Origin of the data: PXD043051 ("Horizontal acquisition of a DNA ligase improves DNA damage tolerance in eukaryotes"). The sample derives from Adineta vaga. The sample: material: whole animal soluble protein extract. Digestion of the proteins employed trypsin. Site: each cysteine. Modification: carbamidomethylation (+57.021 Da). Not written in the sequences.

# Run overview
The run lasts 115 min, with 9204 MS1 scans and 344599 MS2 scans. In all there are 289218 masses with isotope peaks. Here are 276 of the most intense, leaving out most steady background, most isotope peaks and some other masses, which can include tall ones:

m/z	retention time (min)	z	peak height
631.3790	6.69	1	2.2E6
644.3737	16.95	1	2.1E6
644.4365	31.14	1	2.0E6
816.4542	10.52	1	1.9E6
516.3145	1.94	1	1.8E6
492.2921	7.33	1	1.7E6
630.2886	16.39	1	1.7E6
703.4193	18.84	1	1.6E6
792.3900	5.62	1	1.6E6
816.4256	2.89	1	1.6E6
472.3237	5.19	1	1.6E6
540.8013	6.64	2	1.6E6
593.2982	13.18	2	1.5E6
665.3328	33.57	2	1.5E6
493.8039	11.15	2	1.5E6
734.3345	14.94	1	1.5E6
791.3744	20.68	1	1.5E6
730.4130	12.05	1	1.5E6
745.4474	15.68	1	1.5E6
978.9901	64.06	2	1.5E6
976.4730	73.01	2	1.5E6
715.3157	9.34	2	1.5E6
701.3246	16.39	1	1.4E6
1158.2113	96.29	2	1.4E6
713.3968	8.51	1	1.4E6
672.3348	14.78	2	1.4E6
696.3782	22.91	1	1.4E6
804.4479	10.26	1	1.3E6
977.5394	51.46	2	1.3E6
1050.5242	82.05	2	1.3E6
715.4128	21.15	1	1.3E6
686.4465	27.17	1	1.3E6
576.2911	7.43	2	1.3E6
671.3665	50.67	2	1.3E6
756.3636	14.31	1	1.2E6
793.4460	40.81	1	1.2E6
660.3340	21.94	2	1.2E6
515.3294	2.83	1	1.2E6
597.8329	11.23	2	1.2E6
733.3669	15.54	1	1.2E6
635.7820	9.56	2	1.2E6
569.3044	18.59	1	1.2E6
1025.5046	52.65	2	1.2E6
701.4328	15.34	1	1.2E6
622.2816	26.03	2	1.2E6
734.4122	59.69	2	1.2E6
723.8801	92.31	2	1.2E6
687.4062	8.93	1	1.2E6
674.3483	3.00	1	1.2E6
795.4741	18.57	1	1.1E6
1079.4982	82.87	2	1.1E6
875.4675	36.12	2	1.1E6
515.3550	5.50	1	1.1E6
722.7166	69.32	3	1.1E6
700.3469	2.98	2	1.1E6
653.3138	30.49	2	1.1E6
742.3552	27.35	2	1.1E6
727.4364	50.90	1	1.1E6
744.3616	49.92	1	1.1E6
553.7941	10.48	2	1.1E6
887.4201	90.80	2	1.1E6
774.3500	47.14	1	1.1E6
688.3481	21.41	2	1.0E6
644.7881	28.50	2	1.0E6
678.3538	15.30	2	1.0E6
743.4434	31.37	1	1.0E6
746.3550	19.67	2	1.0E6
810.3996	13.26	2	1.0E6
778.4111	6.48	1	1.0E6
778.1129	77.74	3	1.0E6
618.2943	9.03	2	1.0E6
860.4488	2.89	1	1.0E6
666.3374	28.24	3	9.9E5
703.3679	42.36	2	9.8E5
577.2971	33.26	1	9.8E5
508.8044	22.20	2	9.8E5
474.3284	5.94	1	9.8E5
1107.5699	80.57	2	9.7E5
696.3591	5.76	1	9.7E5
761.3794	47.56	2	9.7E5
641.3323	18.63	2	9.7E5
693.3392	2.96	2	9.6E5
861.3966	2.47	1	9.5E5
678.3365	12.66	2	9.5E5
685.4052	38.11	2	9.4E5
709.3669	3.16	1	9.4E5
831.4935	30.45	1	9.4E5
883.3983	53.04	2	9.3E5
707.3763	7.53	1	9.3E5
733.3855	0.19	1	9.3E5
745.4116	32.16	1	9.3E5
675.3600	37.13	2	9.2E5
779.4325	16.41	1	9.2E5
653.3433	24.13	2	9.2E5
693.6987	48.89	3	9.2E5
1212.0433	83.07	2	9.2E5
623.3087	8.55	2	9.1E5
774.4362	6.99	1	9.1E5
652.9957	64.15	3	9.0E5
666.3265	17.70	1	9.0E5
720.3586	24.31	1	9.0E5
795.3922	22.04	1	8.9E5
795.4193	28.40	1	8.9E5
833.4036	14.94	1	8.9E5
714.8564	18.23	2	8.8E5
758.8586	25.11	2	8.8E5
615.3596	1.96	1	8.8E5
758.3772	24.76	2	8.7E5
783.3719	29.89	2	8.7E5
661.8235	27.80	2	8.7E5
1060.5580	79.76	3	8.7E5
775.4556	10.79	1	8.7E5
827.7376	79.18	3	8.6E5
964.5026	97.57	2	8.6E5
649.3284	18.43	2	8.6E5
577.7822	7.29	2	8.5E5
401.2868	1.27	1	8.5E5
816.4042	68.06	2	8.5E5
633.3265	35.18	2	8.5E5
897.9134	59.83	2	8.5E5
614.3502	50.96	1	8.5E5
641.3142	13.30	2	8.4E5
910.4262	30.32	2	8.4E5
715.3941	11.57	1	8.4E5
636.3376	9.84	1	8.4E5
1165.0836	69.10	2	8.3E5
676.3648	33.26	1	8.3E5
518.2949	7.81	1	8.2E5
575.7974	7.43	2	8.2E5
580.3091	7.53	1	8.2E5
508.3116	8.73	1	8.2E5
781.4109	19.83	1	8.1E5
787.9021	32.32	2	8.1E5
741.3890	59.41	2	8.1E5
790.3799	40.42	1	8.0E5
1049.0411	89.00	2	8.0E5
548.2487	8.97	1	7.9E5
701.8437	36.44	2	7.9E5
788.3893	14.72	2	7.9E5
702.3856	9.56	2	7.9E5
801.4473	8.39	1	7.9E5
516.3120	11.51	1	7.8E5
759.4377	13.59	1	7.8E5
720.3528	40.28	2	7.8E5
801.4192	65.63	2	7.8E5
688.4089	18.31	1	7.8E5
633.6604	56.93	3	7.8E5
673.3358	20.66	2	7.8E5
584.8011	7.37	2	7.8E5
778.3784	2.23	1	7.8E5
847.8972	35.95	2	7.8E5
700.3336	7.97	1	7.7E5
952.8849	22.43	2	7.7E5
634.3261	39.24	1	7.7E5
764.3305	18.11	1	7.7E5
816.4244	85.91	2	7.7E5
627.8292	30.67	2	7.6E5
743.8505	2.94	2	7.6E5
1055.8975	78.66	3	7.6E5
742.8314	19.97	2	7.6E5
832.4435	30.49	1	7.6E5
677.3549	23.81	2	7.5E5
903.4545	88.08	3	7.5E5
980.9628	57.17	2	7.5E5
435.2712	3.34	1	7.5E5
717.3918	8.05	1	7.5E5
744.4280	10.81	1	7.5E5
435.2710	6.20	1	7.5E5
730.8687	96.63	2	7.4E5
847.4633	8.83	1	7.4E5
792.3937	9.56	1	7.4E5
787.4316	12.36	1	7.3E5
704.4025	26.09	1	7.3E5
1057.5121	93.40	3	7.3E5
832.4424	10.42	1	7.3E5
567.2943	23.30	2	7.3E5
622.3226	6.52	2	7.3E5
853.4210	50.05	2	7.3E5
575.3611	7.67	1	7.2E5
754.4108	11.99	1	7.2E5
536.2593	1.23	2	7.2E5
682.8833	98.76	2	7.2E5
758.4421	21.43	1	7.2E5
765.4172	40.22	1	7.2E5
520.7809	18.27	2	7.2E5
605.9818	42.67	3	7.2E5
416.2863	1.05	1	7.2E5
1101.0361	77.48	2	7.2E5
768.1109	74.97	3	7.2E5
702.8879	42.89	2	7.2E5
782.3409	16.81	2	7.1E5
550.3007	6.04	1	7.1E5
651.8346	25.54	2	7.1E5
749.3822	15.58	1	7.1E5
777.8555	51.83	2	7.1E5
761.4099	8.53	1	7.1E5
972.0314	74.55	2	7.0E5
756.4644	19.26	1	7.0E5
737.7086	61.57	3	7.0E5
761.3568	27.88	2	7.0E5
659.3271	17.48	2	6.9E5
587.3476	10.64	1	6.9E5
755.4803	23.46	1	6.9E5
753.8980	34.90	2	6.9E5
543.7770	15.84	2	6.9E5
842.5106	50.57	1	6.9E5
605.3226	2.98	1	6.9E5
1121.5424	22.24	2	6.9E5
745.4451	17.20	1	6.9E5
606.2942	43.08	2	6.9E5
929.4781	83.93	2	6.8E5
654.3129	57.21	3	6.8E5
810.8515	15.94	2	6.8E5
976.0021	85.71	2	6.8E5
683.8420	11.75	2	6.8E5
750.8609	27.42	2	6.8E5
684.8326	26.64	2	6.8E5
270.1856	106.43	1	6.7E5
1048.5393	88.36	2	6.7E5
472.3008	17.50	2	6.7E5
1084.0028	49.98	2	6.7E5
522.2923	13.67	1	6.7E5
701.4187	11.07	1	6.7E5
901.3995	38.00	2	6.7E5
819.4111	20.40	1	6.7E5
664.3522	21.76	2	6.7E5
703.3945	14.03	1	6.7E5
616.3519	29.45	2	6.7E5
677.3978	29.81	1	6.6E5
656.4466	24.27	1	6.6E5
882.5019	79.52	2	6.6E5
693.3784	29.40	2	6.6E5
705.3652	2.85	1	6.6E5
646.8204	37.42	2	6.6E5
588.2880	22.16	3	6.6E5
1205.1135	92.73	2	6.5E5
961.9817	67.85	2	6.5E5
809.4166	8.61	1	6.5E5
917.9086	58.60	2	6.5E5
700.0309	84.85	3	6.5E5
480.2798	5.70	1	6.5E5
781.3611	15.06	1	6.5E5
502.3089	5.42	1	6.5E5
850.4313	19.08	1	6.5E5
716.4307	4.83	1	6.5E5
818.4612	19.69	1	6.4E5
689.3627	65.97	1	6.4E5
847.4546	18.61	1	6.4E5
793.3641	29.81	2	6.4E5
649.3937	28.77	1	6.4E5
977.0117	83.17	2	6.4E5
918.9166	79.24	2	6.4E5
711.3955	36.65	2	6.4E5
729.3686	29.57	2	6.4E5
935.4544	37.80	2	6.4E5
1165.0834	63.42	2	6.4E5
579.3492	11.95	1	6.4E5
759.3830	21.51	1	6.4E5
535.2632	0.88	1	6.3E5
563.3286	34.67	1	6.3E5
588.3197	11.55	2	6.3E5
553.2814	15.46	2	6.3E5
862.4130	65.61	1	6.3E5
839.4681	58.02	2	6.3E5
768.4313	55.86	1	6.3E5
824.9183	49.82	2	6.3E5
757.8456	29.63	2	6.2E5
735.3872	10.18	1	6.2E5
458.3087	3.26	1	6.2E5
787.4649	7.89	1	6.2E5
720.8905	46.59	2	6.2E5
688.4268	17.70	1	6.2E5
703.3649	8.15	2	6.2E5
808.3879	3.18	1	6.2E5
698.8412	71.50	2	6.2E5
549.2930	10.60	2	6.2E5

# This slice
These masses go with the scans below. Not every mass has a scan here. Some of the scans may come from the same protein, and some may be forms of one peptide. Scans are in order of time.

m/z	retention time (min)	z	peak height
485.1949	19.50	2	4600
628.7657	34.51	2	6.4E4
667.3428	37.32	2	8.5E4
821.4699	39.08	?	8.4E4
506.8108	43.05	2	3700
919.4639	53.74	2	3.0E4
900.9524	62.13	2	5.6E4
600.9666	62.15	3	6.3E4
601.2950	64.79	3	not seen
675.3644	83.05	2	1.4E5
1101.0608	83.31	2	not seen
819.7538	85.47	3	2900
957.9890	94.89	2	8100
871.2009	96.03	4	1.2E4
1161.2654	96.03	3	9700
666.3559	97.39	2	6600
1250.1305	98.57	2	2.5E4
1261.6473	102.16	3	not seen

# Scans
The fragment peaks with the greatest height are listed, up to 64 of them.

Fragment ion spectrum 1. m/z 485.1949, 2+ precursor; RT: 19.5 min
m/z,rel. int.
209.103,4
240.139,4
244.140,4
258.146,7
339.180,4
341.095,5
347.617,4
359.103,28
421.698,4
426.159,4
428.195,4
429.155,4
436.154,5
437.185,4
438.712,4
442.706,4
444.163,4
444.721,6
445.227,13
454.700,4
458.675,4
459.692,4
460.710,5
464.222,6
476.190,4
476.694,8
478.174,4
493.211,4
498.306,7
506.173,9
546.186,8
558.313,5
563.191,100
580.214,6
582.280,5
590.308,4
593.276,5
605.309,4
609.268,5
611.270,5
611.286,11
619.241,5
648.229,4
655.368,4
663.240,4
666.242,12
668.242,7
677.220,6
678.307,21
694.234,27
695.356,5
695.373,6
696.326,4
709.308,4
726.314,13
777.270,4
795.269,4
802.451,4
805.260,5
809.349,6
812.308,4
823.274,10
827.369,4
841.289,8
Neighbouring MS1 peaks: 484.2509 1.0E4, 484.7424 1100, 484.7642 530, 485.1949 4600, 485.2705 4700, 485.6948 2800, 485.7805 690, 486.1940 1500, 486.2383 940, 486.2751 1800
Peak assignments: y4+ (464.222), y5+ +F (611.286), y6+ +D (726.314), y7+ +T[Dehydrated] (809.349), b3+ +CT[Dehydrated]D (359.103), b4+ +F (506.173), b5+ +G (563.191), b6+ +M (694.234), b7+ +E (823.274), y2-H2O+ (258.146), y5-H2O+ (593.276), b3-H2O+ (341.095), b7-H2O+ (805.260), a4+ (478.174), a6+ (666.242), precursor-H2O++ (476.190)
Possible peptides:
#1 CT[Dehydrated]DFGMEK (confidence 0.90)
Protein: a variant or close relative of Propionyl-CoA carboxylase beta chain, mitochondrial (EDS130_LOCUS16950, A0A814YA41, Adineta ricciae)

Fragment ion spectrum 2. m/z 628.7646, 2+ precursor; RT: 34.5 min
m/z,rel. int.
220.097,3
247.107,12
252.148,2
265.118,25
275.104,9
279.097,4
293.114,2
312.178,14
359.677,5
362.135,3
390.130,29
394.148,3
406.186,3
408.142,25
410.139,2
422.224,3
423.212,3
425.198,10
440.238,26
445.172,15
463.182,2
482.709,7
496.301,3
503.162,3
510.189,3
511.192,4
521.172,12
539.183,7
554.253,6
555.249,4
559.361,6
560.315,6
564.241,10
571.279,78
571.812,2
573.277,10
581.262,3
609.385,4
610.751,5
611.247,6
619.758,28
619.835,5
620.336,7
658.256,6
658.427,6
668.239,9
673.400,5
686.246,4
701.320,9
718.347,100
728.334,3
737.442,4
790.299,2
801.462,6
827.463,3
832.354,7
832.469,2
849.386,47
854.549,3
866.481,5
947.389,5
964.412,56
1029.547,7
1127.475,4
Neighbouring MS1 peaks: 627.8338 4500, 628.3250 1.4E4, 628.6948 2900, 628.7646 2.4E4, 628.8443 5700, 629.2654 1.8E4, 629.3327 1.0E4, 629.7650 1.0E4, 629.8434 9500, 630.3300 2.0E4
Peak assignments: y2+ +HR (312.178), y3+ +Q (440.238), y4+ +M (571.279), y5+ +F (718.347), y5++ (359.677), y6+ +M (849.386), y6++ (425.198), y7+ +D (964.412), y7++ (482.709), y8+ +Y (1127.475), y8++ (564.241), b2+ +EY (293.114), b3+ +D (408.142), b4+ +M (539.183), b5+ +F (686.246), y3-H2O+ (422.224), y3-NH3+ (423.212), y4-NH3+ (554.253), y5-NH3+ (701.320), y6-NH3+ (832.354), y7-NH3+ (947.389), b2-H2O+ (275.104), b3-H2O+ (390.130), b4-H2O+ (521.172), b5-H2O+ (668.239), a2+ (265.118), a5+ (658.256), precursor-H2O++ (619.758), internal YD (279.097), internal YDM (410.139)
Possible peptides:
#1 EYDMFMQHR (confidence 0.99)
Protein: Propionyl-CoA carboxylase beta chain, mitochondrial (EDS130_LOCUS16950, A0A814YA41, Adineta ricciae)

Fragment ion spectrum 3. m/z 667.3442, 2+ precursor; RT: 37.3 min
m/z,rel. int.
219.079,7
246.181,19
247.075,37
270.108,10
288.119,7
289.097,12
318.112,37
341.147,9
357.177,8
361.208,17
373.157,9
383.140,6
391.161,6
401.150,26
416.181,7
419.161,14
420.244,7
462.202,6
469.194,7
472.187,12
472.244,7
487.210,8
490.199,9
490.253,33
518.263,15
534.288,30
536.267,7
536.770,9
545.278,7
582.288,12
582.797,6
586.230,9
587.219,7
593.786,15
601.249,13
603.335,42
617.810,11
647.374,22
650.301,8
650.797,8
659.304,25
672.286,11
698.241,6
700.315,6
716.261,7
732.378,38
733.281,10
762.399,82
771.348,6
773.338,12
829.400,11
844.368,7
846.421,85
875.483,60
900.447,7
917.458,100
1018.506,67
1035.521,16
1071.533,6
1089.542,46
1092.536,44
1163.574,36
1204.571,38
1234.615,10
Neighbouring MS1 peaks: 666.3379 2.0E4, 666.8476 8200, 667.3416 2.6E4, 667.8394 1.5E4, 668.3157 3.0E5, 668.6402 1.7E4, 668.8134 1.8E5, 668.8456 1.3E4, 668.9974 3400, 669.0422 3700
Peak assignments: y2+ +VK (246.181), y4+ +SS (420.244), y5+ +N (534.288), y6+ +I (647.374), y7+ +D (762.399), y8+ +L (875.483), y9+ +C (1035.521), y9++ (518.263), y10+ +G (1092.536), y11+ +A (1163.574), y11++ (582.288), y12+ +A (1234.615), y12++ (617.810), internal AGC (289.097)
Possible peptides:
#1 VAAGCLDINSSVK (confidence 0.99)
Protein: Propionyl-CoA carboxylase beta chain, mitochondrial (EDS130_LOCUS16950, A0A814YA41, Adineta ricciae)

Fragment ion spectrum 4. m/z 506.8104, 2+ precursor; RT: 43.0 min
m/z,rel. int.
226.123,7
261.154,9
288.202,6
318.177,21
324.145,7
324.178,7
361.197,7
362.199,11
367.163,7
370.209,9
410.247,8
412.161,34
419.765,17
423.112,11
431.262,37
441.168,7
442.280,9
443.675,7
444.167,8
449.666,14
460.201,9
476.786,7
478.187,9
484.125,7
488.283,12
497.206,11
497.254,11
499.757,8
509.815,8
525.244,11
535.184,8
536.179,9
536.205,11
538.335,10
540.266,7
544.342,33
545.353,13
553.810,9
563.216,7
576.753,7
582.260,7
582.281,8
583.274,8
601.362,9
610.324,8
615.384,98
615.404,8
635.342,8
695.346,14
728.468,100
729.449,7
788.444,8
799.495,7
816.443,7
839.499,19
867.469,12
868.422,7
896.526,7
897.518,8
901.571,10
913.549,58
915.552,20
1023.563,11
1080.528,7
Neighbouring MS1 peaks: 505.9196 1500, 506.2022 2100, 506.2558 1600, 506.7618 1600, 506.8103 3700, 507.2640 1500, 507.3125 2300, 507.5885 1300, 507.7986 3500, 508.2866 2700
Peak assignments: y3+ +GGK (261.154), y4+ +G (318.177), y5+ +L (431.262), y6+ +L (544.342), y7+ +A (615.384), y8+ +L (728.468), y10+ +GQ (913.549), y9-NH3+ (839.499), y10-NH3+ (896.526), internal GQLA (370.209)
Possible peptides:
#1 VGQLALLGGGK (confidence 0.99)
Protein: Propionyl-CoA carboxylase beta chain, mitochondrial (EDS130_LOCUS16950, A0A814YA41, Adineta ricciae)

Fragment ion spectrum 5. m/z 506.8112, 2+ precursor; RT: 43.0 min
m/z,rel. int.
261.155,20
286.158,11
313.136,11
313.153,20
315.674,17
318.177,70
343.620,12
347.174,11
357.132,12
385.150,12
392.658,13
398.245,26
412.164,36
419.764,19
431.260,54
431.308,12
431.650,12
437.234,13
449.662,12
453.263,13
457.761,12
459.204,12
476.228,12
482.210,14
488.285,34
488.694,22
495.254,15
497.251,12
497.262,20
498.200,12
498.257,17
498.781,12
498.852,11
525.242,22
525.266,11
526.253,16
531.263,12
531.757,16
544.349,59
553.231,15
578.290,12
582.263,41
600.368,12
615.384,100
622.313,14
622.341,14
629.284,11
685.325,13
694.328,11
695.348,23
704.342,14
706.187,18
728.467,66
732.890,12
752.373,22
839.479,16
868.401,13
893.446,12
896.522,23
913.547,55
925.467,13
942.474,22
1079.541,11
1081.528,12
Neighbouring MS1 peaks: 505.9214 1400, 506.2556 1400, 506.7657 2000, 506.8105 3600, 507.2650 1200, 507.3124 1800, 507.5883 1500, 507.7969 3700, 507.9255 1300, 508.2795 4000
Same precursor as scan 4 and at about the same time. Recurring here: that scan's y3+, y4+, y5+, y6+, y7+, y8+ and y10+.
Peak assignments: y3+ +GGK (261.155), y4+ +G (318.177), y5+ +L (431.260), y6+ +L (544.349), y7+ +A (615.384), y8+ +L (728.467), y10+ +GQ (913.547), b4+ (398.245), y10-NH3+ (896.522)
Possible peptides:
#1 VGQLALLGGGK (confidence 0.99)
Protein: Propionyl-CoA carboxylase beta chain, mitochondrial (EDS130_LOCUS16950, A0A814YA41, Adineta ricciae)

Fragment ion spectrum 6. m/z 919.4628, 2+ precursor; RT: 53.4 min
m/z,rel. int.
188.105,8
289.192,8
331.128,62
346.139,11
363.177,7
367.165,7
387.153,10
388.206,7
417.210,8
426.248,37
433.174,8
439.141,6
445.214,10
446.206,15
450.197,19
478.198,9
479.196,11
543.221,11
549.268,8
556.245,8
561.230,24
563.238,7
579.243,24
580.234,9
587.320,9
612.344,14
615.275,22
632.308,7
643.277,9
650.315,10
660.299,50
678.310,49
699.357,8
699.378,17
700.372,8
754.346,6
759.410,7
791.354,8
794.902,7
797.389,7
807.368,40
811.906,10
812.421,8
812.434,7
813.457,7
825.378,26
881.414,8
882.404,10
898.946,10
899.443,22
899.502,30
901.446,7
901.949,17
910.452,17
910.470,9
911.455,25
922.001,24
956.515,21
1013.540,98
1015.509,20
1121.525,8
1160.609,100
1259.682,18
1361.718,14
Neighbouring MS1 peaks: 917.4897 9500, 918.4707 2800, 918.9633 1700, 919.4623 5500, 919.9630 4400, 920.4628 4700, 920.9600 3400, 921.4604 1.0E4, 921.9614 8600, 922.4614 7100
Peak assignments: y3+ +AAK (289.192), y4+ +H (426.248), y6+ +SV (612.344), y7+ +S (699.378), y9+ +SL (899.502), y10+ +G (956.515), y11+ +G (1013.540), y12+ +F (1160.609), y13+ +V (1259.682), y16++ +DFT (811.906), b3+ +SQD (331.128), b4+ +F (478.198), b5+ +T (579.243), b6+ +V (678.310), b7+ +F (825.378), b8+ +G (882.404), b5-H2O+ (561.230), b6-H2O+ (660.299), b7-H2O+ (807.368), b11-H2O+ (1121.525), a2+ (188.105), a4+ (450.197), a6+ (650.315), a7+ (797.389), precursor-H2O++ (910.452)
Possible peptides:
#1 SQDFTVFGGSLSSVHAAK (confidence 0.99)
Protein: Propionyl-CoA carboxylase beta chain, mitochondrial (EDS130_LOCUS16950, A0A814YA41, Adineta ricciae)

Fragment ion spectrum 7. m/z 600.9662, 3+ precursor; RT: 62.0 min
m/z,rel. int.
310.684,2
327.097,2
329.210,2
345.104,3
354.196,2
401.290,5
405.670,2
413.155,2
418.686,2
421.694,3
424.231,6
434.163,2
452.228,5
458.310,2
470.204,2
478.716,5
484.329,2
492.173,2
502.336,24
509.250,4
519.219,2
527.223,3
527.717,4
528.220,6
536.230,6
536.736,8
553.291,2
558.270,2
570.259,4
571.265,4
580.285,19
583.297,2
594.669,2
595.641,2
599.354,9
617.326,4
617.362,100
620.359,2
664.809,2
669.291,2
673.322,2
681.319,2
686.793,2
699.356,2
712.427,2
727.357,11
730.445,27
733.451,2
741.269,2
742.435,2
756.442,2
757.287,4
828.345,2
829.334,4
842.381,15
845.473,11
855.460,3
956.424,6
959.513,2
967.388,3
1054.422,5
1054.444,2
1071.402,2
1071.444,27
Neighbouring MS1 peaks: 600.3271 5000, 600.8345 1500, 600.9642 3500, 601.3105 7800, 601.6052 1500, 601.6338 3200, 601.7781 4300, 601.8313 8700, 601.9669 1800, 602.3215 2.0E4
Peak assignments: y3+ +LLR (401.290), y4+ +T (502.336), y5+ +D (617.362), y6+ +I (730.445), y7+ +D (845.473), y8+ +N (959.513), b5+ (452.228), b6+ +G (509.250), b7+ +A (580.285), b8+ +F (727.357), b9+ +D (842.381), b9++ (421.694), b10+ +N (956.424), b10++ (478.716), b11+ +D (1071.444), b11++ (536.230), y4-H2O+ (484.329), y5-H2O+ (599.354), b10-NH3++ (470.204), b11-NH3+ (1054.422), b11-H2O++ (527.223), b11-NH3++ (527.717), a5+ (424.231), a8+ (699.356), internal DND (345.104), internal FDND (492.173), b11++ 13C (536.736)
Possible peptides:
#1 SGVAHGAFDNDIDTLLR (confidence 0.99)
Protein: a variant or close relative of Propionyl-CoA carboxylase beta chain, mitochondrial (EDS130_LOCUS16950, A0A814YA41, Adineta ricciae)

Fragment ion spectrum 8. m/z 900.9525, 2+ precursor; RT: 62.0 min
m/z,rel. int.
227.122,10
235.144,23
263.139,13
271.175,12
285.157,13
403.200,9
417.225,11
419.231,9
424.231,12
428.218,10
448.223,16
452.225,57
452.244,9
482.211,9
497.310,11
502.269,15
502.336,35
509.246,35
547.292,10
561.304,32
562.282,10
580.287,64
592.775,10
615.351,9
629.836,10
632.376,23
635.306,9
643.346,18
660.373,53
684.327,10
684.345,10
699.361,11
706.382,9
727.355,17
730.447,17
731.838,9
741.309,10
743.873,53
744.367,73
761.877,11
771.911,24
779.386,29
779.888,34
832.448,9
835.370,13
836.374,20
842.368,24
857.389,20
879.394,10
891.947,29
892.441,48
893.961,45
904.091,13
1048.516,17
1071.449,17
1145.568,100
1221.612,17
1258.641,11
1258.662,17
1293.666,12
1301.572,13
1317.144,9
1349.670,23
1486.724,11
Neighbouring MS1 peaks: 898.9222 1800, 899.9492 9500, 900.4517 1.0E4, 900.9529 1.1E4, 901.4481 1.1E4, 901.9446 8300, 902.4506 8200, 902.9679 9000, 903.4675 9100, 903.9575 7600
Same neutral mass as scan 7, at another charge and at about the same time. Shared peaks include that scan's b5+, b6+, b7+, b8+, b11+, y4+ and y6+.
Peak assignments: y4+ (502.336), y6+ +ID (730.447), y10+ (1221.612), y12+ +GA (1349.670), y13+ +H (1486.724), y13++ (743.873), y14++ +A (779.386), b5+ (452.225), b6+ +G (509.246), b7+ +A (580.287), b8+ +F (727.355), b11+ +DND (1071.449), b12++ +I (592.775), y2-NH3+ (271.175), a5+ (424.231), a8+ (699.361), precursor-H2O++ (891.947), precursor-NH3++ (892.441), y13++ 13C (744.367), y14++ 13C (779.888)
Possible peptides:
#1 SGVAHGAFDNDIDTLLR (confidence 0.99)
Protein: a variant or close relative of Propionyl-CoA carboxylase beta chain, mitochondrial (EDS130_LOCUS16950, A0A814YA41, Adineta ricciae)

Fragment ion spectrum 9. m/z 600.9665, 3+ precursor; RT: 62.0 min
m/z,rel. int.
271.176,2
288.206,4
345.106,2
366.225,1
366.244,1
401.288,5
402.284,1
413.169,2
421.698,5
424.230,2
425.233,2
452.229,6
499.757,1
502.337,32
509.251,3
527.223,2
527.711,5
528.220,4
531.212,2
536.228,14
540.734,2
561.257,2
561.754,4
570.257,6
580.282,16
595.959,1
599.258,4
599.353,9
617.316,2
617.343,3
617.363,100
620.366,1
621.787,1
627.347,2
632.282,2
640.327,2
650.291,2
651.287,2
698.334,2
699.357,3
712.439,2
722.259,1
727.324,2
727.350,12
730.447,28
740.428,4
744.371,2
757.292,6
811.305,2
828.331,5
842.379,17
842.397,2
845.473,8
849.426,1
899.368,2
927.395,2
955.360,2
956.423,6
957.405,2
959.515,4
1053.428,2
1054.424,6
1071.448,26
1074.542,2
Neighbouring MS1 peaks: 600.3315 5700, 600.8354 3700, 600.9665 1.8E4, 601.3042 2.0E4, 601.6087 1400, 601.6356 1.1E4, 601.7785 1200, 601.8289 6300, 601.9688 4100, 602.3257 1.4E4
Same precursor as scan 7 and at about the same time. The peaks in common include scan 7's b11+, b11++, y3+, y4+, y5+, y6+, y7+ and y8+.
Peak assignments: y2+ +LR (288.206), y3+ +L (401.288), y4+ +T (502.337), y5+ +D (617.363), y6+ +I (730.447), y7+ +D (845.473), y8+ +N (959.515), y9+ +D (1074.542), b5+ (452.229), b6+ +G (509.251), b7+ +A (580.282), b8+ +F (727.350), b9+ +D (842.379), b9++ (421.698), b10+ +N (956.423), b11+ +D (1071.448), b11++ (536.228), b13++ +ID (650.291), y2-NH3+ (271.176), y5-H2O+ (599.353), y6-H2O+ (712.439), b11-H2O+ (1053.428), b11-NH3+ (1054.424), b11-H2O++ (527.223), b11-NH3++ (527.711), a5+ (424.230), a8+ (699.357), internal DND (345.106)
Possible peptides:
#1 SGVAHGAFDNDIDTLLR (confidence 0.99)
Protein: a variant or close relative of Propionyl-CoA carboxylase beta chain, mitochondrial (EDS130_LOCUS16950, A0A814YA41, Adineta ricciae)

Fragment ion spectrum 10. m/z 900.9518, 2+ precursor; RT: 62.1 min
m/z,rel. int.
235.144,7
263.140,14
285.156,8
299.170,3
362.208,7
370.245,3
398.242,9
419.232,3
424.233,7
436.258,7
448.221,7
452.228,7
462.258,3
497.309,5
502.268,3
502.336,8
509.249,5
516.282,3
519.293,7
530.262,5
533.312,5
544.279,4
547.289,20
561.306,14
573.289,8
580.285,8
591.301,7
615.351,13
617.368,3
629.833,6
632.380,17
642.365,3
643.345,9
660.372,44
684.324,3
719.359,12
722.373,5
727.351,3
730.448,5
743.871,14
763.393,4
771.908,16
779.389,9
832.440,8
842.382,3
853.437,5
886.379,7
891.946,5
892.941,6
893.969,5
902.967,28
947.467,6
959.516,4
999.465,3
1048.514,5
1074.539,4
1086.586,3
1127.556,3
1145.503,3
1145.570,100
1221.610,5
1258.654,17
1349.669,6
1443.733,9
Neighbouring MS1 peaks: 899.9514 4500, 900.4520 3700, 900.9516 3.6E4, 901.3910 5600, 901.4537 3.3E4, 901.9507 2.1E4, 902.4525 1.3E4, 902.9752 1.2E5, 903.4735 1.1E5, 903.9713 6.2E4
The same precursor as scan 8 and at about the same time. The peaks in common include that scan's b7+, b8+, y4+, y6+, y10+, y12+, y13++ and y14++.
Peak assignments: y4+ (502.336), y5+ +D (617.368), y6+ +I (730.448), y8+ +ND (959.516), y9+ +D (1074.539), y10+ +F (1221.610), y12+ +GA (1349.669), y13++ +H (743.871), y14++ +A (779.389), b5+ (452.228), b6+ +G (509.249), b7+ +A (580.285), b8+ +F (727.351), b9+ +D (842.382), a5+ (424.233), precursor-H2O++ (891.946)
Possible peptides:
#1 SGVAHGAFDNDIDTLLR (confidence 0.99)
Protein: a variant or close relative of Propionyl-CoA carboxylase beta chain, mitochondrial (EDS130_LOCUS16950, A0A814YA41, Adineta ricciae)

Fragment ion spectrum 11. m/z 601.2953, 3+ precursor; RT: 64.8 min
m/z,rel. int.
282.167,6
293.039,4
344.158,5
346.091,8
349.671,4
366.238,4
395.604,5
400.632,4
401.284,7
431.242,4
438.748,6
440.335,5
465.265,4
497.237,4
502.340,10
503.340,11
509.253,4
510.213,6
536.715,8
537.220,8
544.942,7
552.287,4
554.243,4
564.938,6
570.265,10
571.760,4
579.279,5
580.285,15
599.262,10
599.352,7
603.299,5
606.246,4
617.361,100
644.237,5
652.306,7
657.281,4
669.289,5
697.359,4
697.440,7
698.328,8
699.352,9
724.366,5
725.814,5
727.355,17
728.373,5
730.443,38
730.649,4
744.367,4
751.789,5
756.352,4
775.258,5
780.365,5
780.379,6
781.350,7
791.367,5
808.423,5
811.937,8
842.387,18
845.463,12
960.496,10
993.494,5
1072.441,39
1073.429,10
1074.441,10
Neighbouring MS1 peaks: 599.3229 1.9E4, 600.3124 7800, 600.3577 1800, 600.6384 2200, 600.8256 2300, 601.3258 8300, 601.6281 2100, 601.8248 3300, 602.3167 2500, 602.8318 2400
Against scan 8, this peptide measures about 0.97 Da heavier. The peaks in common include scan 8's b6+, b7+, b8+, y4+ and y6+. Shifted by that mass, divided by the ion's charge: that scan's b11+ to 1072.441, y13++ to 744.367.
Peak assignments: y3+ +LLR (401.284), y4+ +T (502.340), y5+ +D (617.361), y6+ +I (730.443), y7+ +D (845.463), y8+ +N[Deamidated] (960.496), y13++ (744.367), b6+ (509.253), b7+ +A (580.285), b8+ +F (727.355), b9+ +D (842.387), b11+ +N[Deamidated]D (1072.441), b11++ (536.715), y5-H2O+ (599.352), y10-NH3++ (603.299), a7+ (552.287), internal DN[Deamidated]D (346.091), b11++ 13C (537.220)
Possible peptides:
#1 SGVAHGAFDN[Deamidated]DIDTLLR (confidence 0.98)
Protein: a variant or close relative of Propionyl-CoA carboxylase beta chain, mitochondrial (EDS130_LOCUS16950, A0A814YA41, Adineta ricciae)

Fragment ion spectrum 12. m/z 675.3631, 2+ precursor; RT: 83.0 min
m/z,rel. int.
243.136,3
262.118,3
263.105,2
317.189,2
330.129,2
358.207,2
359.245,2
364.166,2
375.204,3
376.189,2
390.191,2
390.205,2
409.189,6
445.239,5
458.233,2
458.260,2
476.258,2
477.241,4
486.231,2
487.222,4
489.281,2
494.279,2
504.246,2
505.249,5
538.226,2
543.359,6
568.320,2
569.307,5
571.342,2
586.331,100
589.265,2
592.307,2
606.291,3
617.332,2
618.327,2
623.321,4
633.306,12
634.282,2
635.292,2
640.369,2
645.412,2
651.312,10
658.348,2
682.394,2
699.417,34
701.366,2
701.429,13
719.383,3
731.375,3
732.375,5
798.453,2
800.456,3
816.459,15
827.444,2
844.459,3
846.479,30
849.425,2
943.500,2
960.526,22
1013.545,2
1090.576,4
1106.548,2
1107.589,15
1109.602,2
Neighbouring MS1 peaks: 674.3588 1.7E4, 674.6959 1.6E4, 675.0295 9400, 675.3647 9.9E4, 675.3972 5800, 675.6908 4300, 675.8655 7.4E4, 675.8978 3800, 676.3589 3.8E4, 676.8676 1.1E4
Peak assignments: y3+ +SNR (376.189), y4+ +L (489.281), y5+ +P (586.331), y6+ +L (699.417), y7+ +F (846.479), y8+ +N (960.526), y9+ +F (1107.589), b2+ +EL (243.136), b3+ +F (390.205), b4+ +N (504.246), b5+ +F (651.312), y5-H2O+ (568.320), y5-NH3+ (569.307), y6-NH3+ (682.394), y8-NH3+ (943.500), y9-NH3+ (1090.576), b4-H2O+ (486.231), b4-NH3+ (487.222), b5-H2O+ (633.306), b5-NH3+ (634.282), a5+ (623.321), internal FN (262.118), internal LFN (375.204), internal FNF (409.189)
Possible peptides:
#1 ELFNFLPLSNR (confidence 0.99)
Protein: Propionyl-CoA carboxylase beta chain, mitochondrial (EDS130_LOCUS16950, A0A814YA41, Adineta ricciae)
Probably co-isolated: KLDTICLFDVDGTIALAR (3+, m/z 674.36): b4+ (458.260), y5+ (543.359), b5+ (571.342), y7+ (701.429), b6+ (731.375), y8+ (816.459), b7+ (844.459), b9+ (1106.548)

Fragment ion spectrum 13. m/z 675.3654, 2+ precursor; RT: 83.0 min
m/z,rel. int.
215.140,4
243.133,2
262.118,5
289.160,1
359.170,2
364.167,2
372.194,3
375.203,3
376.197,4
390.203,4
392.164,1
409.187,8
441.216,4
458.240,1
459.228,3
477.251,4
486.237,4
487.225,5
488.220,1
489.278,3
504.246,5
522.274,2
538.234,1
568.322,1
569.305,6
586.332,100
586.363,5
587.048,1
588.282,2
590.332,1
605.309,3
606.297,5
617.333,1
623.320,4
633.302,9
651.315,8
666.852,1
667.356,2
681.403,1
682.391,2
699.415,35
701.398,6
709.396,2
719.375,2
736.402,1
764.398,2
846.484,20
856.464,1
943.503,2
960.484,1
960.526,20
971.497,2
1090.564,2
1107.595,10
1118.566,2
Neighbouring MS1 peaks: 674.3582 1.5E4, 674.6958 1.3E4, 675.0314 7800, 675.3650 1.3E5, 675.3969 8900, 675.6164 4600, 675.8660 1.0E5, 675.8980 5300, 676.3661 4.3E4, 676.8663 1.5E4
The same precursor as scan 12 and at about the same time. Shared peaks include that scan's b5+, y3+, y4+, y5+, y6+, y7+, y8+ and y9+.
Peak assignments: y2+ +NR (289.160), y3+ +S (376.197), y4+ +L (489.278), y5+ +P (586.332), y6+ +L (699.415), y7+ +F (846.484), y8+ +N (960.526), y9+ +F (1107.595), b2+ +EL (243.133), b3+ +F (390.203), b4+ +N (504.246), b5+ +F (651.315), b6+ +L (764.398), y3-NH3+ (359.170), y5-H2O+ (568.322), y5-NH3+ (569.305), y6-H2O+ (681.403), y6-NH3+ (682.391), y8-NH3+ (943.503), y9-NH3+ (1090.564), b3-H2O+ (372.194), b4-H2O+ (486.237), b5-H2O+ (633.302), a2+ (215.140), a5+ (623.320), a6+ (736.402), precursor-NH3++ (666.852), internal FN (262.118), internal LFN (375.203), internal FNF (409.187), internal LFNF (522.274), precursor-NH3++ 13C (667.356)
Possible peptides:
#1 ELFNFLPLSNR (confidence 0.99)
Protein: Propionyl-CoA carboxylase beta chain, mitochondrial (EDS130_LOCUS16950, A0A814YA41, Adineta ricciae)

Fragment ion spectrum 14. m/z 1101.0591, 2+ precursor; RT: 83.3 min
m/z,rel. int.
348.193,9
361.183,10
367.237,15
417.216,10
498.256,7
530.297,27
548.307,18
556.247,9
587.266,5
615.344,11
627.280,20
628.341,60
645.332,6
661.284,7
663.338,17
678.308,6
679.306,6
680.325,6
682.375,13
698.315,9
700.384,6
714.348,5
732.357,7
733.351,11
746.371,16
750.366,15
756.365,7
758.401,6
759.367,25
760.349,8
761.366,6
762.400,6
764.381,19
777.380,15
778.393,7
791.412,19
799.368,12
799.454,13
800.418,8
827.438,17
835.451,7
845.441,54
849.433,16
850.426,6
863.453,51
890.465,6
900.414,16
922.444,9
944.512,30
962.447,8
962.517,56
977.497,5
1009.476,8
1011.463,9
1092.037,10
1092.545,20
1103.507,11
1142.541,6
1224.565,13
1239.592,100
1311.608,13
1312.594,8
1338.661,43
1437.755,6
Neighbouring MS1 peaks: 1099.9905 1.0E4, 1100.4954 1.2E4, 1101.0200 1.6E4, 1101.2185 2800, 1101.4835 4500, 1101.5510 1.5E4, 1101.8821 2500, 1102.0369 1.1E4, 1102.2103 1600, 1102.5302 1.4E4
Peak assignments: y4+ (556.247), y5+ +A (627.280), y6+ +A (698.315), y7+ +T (799.368), y8+ +T (900.414), y10+ +LE (1142.541), y11+ +P (1239.592), y12+ +V (1338.661), b3+ +IAY (348.193), b5+ +SL (548.307), b6+ +D (663.338), b7+ +T (764.381), b8+ +V (863.453), b9+ +V (962.517), b4-H2O+ (417.216), b5-H2O+ (530.297), b6-H2O+ (645.332), b7-H2O+ (746.371), b8-H2O+ (845.441), b9-H2O+ (944.512), precursor-H2O++ (1092.037), precursor-NH3++ (1092.545)
Possible peptides:
#1 IAYSLDTVVPLETTAAYDMK (confidence 0.50)
#2 LAYSLDTVVPLETTAAYDMK (confidence 0.50)
These differ only by I and L, which have the same mass.
Protein: Propionyl-CoA carboxylase beta chain, mitochondrial (EDS130_LOCUS16950, A0A814YA41, Adineta ricciae)
Probably co-isolated: DLYANTVLSGGTSMYPGIADR (2+, m/z 1101.03): y3+ (361.183), y6+ (628.341), b6+ (678.308), b7+ (777.380), b8+ (890.465), y8+ (922.444), b9+ (977.497), y9+ (1009.476), y12+ (1224.565), y13+ (1311.608)

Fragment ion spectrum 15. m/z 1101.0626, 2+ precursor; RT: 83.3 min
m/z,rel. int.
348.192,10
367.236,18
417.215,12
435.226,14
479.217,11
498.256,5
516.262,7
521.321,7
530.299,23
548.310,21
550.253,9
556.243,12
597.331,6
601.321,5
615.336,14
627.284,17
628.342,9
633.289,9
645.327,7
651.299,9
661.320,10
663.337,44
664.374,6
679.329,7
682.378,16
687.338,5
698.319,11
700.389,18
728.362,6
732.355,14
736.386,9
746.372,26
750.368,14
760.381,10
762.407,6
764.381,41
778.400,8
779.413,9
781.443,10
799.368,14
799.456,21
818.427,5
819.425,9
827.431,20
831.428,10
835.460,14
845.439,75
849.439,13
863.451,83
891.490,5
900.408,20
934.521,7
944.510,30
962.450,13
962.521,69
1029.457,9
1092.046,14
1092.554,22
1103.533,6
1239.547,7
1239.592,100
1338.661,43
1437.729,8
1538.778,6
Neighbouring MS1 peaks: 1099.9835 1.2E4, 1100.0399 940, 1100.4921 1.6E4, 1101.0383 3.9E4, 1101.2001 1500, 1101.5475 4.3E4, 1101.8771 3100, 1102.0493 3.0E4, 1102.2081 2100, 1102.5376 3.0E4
Peak assignments: y4+ (556.243), y5+ +A (627.284), y6+ +A (698.319), y7+ +T (799.368), y8+ +T (900.408), y9+ +E (1029.457), y11+ +PL (1239.592), y12+ +V (1338.661), y13+ +V (1437.729), y14+ +T (1538.778), b3+ +IAY (348.192), b4+ +S (435.226), b5+ +L (548.310), b6+ +D (663.337), b7+ +T (764.381), b8+ +V (863.451), b9+ +V (962.521), y12-NH3++ (661.320), b4-H2O+ (417.215), b5-H2O+ (530.299), b6-H2O+ (645.327), b7-H2O+ (746.372), b8-H2O+ (845.439), b9-H2O+ (944.510), a7+ (736.386), a8+ (835.460), a9+ (934.521), precursor-H2O++ (1092.046), internal YSLD (479.217), precursor-H2O++ 13C (1092.554)
Possible peptides:
#1 IAYSLDTVVPLETTAAYDMK (confidence 0.50)
#2 LAYSLDTVVPLETTAAYDMK (confidence 0.50)
These differ only by I and L, which have the same mass.
Protein: Propionyl-CoA carboxylase beta chain, mitochondrial (EDS130_LOCUS16950, A0A814YA41, Adineta ricciae)

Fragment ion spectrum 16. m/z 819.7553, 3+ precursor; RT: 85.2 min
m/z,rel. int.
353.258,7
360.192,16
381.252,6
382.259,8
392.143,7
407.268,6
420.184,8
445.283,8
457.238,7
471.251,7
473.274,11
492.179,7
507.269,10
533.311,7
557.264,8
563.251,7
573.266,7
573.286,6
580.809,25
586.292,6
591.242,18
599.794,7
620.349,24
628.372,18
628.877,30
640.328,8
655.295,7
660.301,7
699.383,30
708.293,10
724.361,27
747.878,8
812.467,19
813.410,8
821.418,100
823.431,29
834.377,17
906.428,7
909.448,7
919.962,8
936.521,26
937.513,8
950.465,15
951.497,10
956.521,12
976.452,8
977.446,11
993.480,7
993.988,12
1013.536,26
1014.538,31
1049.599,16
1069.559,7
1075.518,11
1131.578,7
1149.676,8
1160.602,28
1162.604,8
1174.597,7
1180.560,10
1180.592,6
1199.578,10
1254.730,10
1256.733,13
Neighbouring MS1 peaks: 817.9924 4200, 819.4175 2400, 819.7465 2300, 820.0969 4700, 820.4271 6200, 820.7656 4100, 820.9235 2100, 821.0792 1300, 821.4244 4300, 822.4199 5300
Compared with scan 6, this peptide measures about 619.33 Da heavier. The peaks in common include scan 6's y7+, y10+, y11+ and y12+. Moved by the same mass: scan 6's b3+ to 950.465 (b8+ here).
Peak assignments: y7+ (699.383), y8+ +L (812.467), y10+ +GS (956.521), y11+ +G (1013.536), y11++ (507.269), y12+ +F (1160.602), y12++ (580.809), y22++ (1180.592), b3+ +PVY (360.192), b4+ +I (473.274), b5+ +F (620.349), b8+ +SQD (950.465), b10-H2O+ (1180.560), a4+ (445.283), y11+ 13C (1014.538)
Possible peptides:
#1 PVYIFSQDFTVFGGSLSSVHAAK (confidence 0.90)
Protein: Propionyl-CoA carboxylase beta chain, mitochondrial (EDS130_LOCUS16950, A0A814YA41, Adineta ricciae)

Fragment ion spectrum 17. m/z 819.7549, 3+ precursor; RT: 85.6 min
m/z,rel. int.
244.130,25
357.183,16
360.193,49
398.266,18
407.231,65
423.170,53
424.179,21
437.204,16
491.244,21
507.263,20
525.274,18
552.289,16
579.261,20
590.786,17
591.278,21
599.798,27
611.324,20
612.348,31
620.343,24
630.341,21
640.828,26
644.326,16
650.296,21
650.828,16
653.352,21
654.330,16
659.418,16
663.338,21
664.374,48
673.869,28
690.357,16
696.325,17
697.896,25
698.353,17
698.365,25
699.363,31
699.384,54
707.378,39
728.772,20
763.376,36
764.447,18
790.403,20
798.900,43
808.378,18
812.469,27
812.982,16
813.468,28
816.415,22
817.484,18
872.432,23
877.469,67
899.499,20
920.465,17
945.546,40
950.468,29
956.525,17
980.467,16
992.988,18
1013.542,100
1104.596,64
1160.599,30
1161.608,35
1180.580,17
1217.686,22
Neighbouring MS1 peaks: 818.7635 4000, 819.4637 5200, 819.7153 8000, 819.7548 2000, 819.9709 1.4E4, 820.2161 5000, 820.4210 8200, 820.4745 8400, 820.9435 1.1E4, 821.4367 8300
The same precursor as scan 16 and at about the same time. Shared peaks include that scan's b8+, y7+, y8+, y10+, y11+, y11++, y12+ and y22++.
Peak assignments: y6+ (612.348), y7+ +S (699.384), y8+ +L (812.469), y9+ +S (899.499), y10+ +G (956.525), y11+ +G (1013.542), y11++ (507.263), y12+ +F (1160.599), y13++ +V (630.341), y19++ (992.988), y22++ +VYI (1180.580), b3+ +PVY (360.193), b5+ +IF (620.343), b6+ +S (707.378), b8+ +QD (950.468), y8+ 13C (813.468), y12+ 13C (1161.608)
Possible peptides:
#1 PVYIFSQDFTVFGGSLSSVHAAK (confidence 0.99)
Protein: Propionyl-CoA carboxylase beta chain, mitochondrial (EDS130_LOCUS16950, A0A814YA41, Adineta ricciae)

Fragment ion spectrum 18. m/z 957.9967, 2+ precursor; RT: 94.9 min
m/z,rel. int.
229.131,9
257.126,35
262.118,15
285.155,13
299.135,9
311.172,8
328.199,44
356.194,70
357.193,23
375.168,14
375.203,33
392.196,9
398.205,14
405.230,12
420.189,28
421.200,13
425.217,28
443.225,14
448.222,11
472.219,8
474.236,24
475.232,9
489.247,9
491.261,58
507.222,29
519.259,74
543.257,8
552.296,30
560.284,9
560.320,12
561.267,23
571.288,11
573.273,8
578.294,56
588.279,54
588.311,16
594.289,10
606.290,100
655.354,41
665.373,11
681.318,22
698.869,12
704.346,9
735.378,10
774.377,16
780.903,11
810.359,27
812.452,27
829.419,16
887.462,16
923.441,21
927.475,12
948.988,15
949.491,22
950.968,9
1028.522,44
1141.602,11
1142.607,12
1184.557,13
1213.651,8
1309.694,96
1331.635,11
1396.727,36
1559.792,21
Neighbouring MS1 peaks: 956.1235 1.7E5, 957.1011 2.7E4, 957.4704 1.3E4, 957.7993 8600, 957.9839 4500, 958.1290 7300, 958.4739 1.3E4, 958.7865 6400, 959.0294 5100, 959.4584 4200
Peak assignments: y3+ +MVR (405.230), y4+ +F (552.296), y5+ +I (665.373), y6+ +F (812.452), y7+ +D (927.475), y8+ +T (1028.522), y9+ +L (1141.602), y11+ +PA (1309.694), y11++ (655.354), y12+ +S (1396.727), y12++ (698.869), y13+ +Y (1559.792), b4+ (257.126), b5+ +V (356.194), b6+ +Y (519.259), b7+ +S (606.290), b9+ +PA (774.377), b10+ +L (887.462), b7-H2O+ (588.279), a4+ (229.131), a5+ (328.199), a6+ (491.261), a7+ (578.294), precursor-H2O++ (948.988), precursor-NH3++ (949.491), internal GGAV (285.155), y9+ 13C (1142.607)
Possible peptides:
#1 AGGAVYSPALTDFIFMVR (confidence 0.99)
Protein: Propionyl-CoA carboxylase beta chain, mitochondrial (EDS130_LOCUS16950, A0A814YA41, Adineta ricciae)

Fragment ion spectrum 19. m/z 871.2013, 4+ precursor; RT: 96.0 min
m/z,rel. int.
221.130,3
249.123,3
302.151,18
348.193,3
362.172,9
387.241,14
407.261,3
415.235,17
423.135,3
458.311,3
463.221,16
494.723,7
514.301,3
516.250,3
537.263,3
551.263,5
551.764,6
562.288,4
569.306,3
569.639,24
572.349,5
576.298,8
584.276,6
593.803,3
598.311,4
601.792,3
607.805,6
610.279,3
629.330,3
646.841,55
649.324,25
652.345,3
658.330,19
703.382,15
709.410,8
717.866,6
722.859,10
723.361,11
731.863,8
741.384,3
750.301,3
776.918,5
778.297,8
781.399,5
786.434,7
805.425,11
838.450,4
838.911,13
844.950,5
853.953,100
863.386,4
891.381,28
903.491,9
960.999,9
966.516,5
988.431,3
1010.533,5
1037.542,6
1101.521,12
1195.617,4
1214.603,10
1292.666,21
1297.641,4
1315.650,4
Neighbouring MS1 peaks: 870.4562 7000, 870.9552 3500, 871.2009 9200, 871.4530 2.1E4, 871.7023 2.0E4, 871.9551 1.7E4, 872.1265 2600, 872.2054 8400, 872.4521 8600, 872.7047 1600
Peak assignments: y4+ (458.311), y5+ +N (572.349), y6+ +H (709.410), y7+ +E (838.450), y8+ +Q (966.516), y9+ +A (1037.542), y11+ +GT (1195.617), y11++ (598.311), y12+ +P (1292.666), y12++ (646.841), y13++ +L (703.382), y14++ +F (776.918), y15++ +G (805.425), y16++ +P (853.953), y16+++ (569.639), y17++ +V (903.491), y18++ +D (960.999), y19++ +V (1010.533), b3+ +FCD (423.135), b6+ +AFH (778.297), b7+ +I (891.381), b8+ +P (988.431), b8++ (494.723), b9+ +I (1101.521), b9++ (551.263), b10+ +I (1214.603), b10++ (607.805), b11+ +T (1315.650), b11++ (658.330), b12++ +F (731.863), b13++ +V (781.399), b14++ +D (838.911), y16-H2O++ (844.950), b11-H2O+ (1297.641), b11-H2O++ (649.324), b12-H2O++ (722.859), a6+ (750.301), a7+ (863.386), internal TF-CO (221.130), internal TF (249.123), internal PGF (302.151), internal TFV (348.193), internal FVD (362.172), internal PGFL (415.235), internal TFVD (463.221), internal PGFLPG (569.306), b9++ 13C (551.764), b12-H2O++ 13C (723.361)
Possible peptides:
#1 FCDAFHIPIITFVDVPGFLPGTAQEHNGIIR (confidence 0.99)
Protein: Propionyl-CoA carboxylase beta chain, mitochondrial (EDS130_LOCUS16950, A0A814YA41, Adineta ricciae)

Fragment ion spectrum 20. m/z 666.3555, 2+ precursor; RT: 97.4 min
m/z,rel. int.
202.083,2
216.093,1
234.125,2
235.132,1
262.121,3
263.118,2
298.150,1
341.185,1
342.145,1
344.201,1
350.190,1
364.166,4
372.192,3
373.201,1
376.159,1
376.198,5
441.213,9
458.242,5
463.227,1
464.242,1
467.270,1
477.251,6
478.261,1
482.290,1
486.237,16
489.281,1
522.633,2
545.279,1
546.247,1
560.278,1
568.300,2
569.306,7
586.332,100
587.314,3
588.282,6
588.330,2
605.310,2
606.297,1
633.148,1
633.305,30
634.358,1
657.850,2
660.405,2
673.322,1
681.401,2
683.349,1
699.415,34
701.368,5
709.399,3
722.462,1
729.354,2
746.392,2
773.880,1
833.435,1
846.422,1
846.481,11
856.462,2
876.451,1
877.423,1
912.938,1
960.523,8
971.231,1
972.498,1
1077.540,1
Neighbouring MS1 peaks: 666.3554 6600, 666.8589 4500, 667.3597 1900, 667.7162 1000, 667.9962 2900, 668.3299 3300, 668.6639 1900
Compared with scan 12, the neutral mass is about 18.02 Da lighter. The peaks in common include that scan's y3+, y4+, y5+, y6+, y7+ and y8+. Shifted by that mass: scan 12's b3+ to 372.192, b4+ to 486.237, b5+ to 633.305.
Peak assignments: y3+ +SNR (376.198), y4+ +L (489.281), y5+ +P (586.332), y6+ +L (699.415), y7+ +F (846.481), y8+ +N (960.523), b3+ +[Glu->pyro-Glu]-ELF (372.192), b4+ +N (486.237), b5+ +F (633.305), b6+ +L (746.392), y5-NH3+ (569.306), y6-H2O+ (681.401), b6-NH3+ (729.354), a3+ (344.201), a4+ (458.242), a5+ (605.310), precursor-NH3++ (657.850), internal SN (202.083), internal FN-CO (234.125), internal FN (262.121)
Possible peptides:
#1 [Glu->pyro-Glu]-ELFNFLPLSNR (confidence 0.75)
#2 something else (confidence 0.25)
Protein: Propionyl-CoA carboxylase beta chain, mitochondrial (EDS130_LOCUS16950, A0A814YA41, Adineta ricciae), if the peptide is right

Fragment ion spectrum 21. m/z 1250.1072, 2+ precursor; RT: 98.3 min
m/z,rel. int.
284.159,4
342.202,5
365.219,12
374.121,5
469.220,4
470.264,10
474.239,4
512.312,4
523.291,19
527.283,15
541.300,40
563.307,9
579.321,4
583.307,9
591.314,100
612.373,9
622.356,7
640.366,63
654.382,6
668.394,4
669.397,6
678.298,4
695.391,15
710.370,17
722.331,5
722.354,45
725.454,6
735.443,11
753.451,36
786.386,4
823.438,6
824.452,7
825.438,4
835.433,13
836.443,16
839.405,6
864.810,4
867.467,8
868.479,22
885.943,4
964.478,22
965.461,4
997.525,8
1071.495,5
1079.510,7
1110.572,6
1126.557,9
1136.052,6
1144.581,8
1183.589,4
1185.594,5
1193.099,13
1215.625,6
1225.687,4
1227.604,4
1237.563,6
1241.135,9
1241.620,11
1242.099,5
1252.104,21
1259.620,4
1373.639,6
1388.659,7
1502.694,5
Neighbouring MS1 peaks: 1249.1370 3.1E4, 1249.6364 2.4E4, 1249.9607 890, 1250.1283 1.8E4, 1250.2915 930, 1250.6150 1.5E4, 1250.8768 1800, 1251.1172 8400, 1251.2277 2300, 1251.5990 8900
Peak assignments: none
Possible peptides: not identified

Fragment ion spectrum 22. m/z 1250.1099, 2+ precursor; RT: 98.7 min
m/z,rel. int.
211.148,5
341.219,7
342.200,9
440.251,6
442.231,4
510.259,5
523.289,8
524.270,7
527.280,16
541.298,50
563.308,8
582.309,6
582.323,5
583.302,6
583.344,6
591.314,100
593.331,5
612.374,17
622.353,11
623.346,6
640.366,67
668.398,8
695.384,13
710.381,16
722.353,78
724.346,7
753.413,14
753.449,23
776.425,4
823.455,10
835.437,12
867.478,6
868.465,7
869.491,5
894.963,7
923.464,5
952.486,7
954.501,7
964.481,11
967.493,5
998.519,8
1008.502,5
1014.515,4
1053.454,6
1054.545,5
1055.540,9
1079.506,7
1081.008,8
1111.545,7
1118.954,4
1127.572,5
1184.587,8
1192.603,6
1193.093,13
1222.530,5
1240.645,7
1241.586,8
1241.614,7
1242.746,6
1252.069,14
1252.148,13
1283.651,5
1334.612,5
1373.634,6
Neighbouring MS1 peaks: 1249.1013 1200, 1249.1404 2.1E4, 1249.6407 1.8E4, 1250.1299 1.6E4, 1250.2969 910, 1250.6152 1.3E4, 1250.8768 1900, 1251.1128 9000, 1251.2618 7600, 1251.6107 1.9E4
Peak assignments: none
Possible peptides: no peptide assigned

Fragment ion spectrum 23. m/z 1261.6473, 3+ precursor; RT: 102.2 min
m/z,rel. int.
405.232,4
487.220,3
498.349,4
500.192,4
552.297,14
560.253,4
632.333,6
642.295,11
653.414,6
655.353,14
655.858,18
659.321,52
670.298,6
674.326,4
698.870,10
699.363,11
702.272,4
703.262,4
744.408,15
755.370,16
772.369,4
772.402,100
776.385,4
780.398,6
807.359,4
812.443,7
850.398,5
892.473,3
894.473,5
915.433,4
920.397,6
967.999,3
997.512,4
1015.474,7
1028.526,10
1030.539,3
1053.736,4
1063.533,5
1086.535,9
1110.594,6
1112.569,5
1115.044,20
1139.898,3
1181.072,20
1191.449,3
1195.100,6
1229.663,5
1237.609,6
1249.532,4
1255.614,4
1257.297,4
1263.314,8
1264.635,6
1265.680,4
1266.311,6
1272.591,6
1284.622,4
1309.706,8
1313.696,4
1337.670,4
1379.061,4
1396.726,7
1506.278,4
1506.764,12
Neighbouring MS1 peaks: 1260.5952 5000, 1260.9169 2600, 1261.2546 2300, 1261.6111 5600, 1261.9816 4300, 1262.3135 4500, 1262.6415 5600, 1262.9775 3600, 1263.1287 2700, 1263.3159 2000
Compared with scan 18, this peptide measures about 1867.94 Da heavier. Shared peaks include that scan's y3+, y4+, y6+, y8+, y11+, y11++, y12+ and y12++.
Peak assignments: y3+ +MVR (405.232), y4+ +F (552.297), y6+ +FI (812.443), y8+ +TD (1028.526), y11+ +PAL (1309.706), y11++ (655.353), y12+ +S (1396.726), y12++ (698.870), y13++ +Y (780.398), y20++ (1086.535), y21++ +G (1115.044), y28++ (1506.278), b6+ (560.253), b7+ +V (659.321), b8+ +I (772.402), b10+ +PQ (997.512), b11+ +L (1110.594), b7-NH3+ (642.295), b8-NH3+ (755.370), a8+ (744.408), y11++ 13C (655.858)
Possible peptides:
#1 NVMASGVIPQLSLIMGPCAGGAVYSPALTDFIFMVR (confidence 0.90)
Protein: Propionyl-CoA carboxylase beta chain, mitochondrial (EDS130_LOCUS16950, A0A814YA41, Adineta ricciae)

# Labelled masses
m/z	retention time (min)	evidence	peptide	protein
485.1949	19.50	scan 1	CT[Dehydrated]DFGMEK	a variant or close relative of Propionyl-CoA carboxylase beta chain, mitochondrial (A0A814YA41)
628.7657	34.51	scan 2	EYDMFMQHR	Propionyl-CoA carboxylase beta chain, mitochondrial (A0A814YA41)
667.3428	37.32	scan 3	VAAGCLDINSSVK	Propionyl-CoA carboxylase beta chain, mitochondrial (A0A814YA41)
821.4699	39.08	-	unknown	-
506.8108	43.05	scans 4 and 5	VGQLALLGGGK	Propionyl-CoA carboxylase beta chain, mitochondrial (A0A814YA41)
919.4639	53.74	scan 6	SQDFTVFGGSLSSVHAAK	Propionyl-CoA carboxylase beta chain, mitochondrial (A0A814YA41)
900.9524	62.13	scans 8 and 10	SGVAHGAFDNDIDTLLR	a variant or close relative of Propionyl-CoA carboxylase beta chain, mitochondrial (A0A814YA41)
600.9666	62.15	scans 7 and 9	SGVAHGAFDNDIDTLLR	a variant or close relative of Propionyl-CoA carboxylase beta chain, mitochondrial (A0A814YA41)
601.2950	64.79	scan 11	SGVAHGAFDN[Deamidated]DIDTLLR	a variant or close relative of Propionyl-CoA carboxylase beta chain, mitochondrial (A0A814YA41)
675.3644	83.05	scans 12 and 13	ELFNFLPLSNR	Propionyl-CoA carboxylase beta chain, mitochondrial (A0A814YA41)
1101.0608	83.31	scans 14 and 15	IAYSLDTVVPLETTAAYDMK (I or L uncertain)	Propionyl-CoA carboxylase beta chain, mitochondrial (A0A814YA41)
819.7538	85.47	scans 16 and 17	PVYIFSQDFTVFGGSLSSVHAAK	Propionyl-CoA carboxylase beta chain, mitochondrial (A0A814YA41)
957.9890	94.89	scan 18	AGGAVYSPALTDFIFMVR	Propionyl-CoA carboxylase beta chain, mitochondrial (A0A814YA41)
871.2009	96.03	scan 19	FCDAFHIPIITFVDVPGFLPGTAQEHNGIIR	Propionyl-CoA carboxylase beta chain, mitochondrial (A0A814YA41)
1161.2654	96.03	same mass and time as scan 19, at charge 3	FCDAFHIPIITFVDVPGFLPGTAQEHNGIIR	Propionyl-CoA carboxylase beta chain, mitochondrial (A0A814YA41)
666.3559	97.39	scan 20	[Glu->pyro-Glu]-ELFNFLPLSNR (uncertain)	Propionyl-CoA carboxylase beta chain, mitochondrial (A0A814YA41), if the peptide is right
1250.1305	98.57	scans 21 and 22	unknown	-
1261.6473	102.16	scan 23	NVMASGVIPQLSLIMGPCAGGAVYSPALTDFIFMVR	Propionyl-CoA carboxylase beta chain, mitochondrial (A0A814YA41)

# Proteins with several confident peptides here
- Scans 1, 2, 3, 4, 5, 6, 7, 8, 9, 10, 11, 12, 13, 14, 15, 16, 17, 18, 19 and 23: 12 peptides of Propionyl-CoA carboxylase beta chain, mitochondrial (EDS130_LOCUS16950, A0A814YA41, Adineta ricciae) or of its close relatives. Scan 20 may belong here too.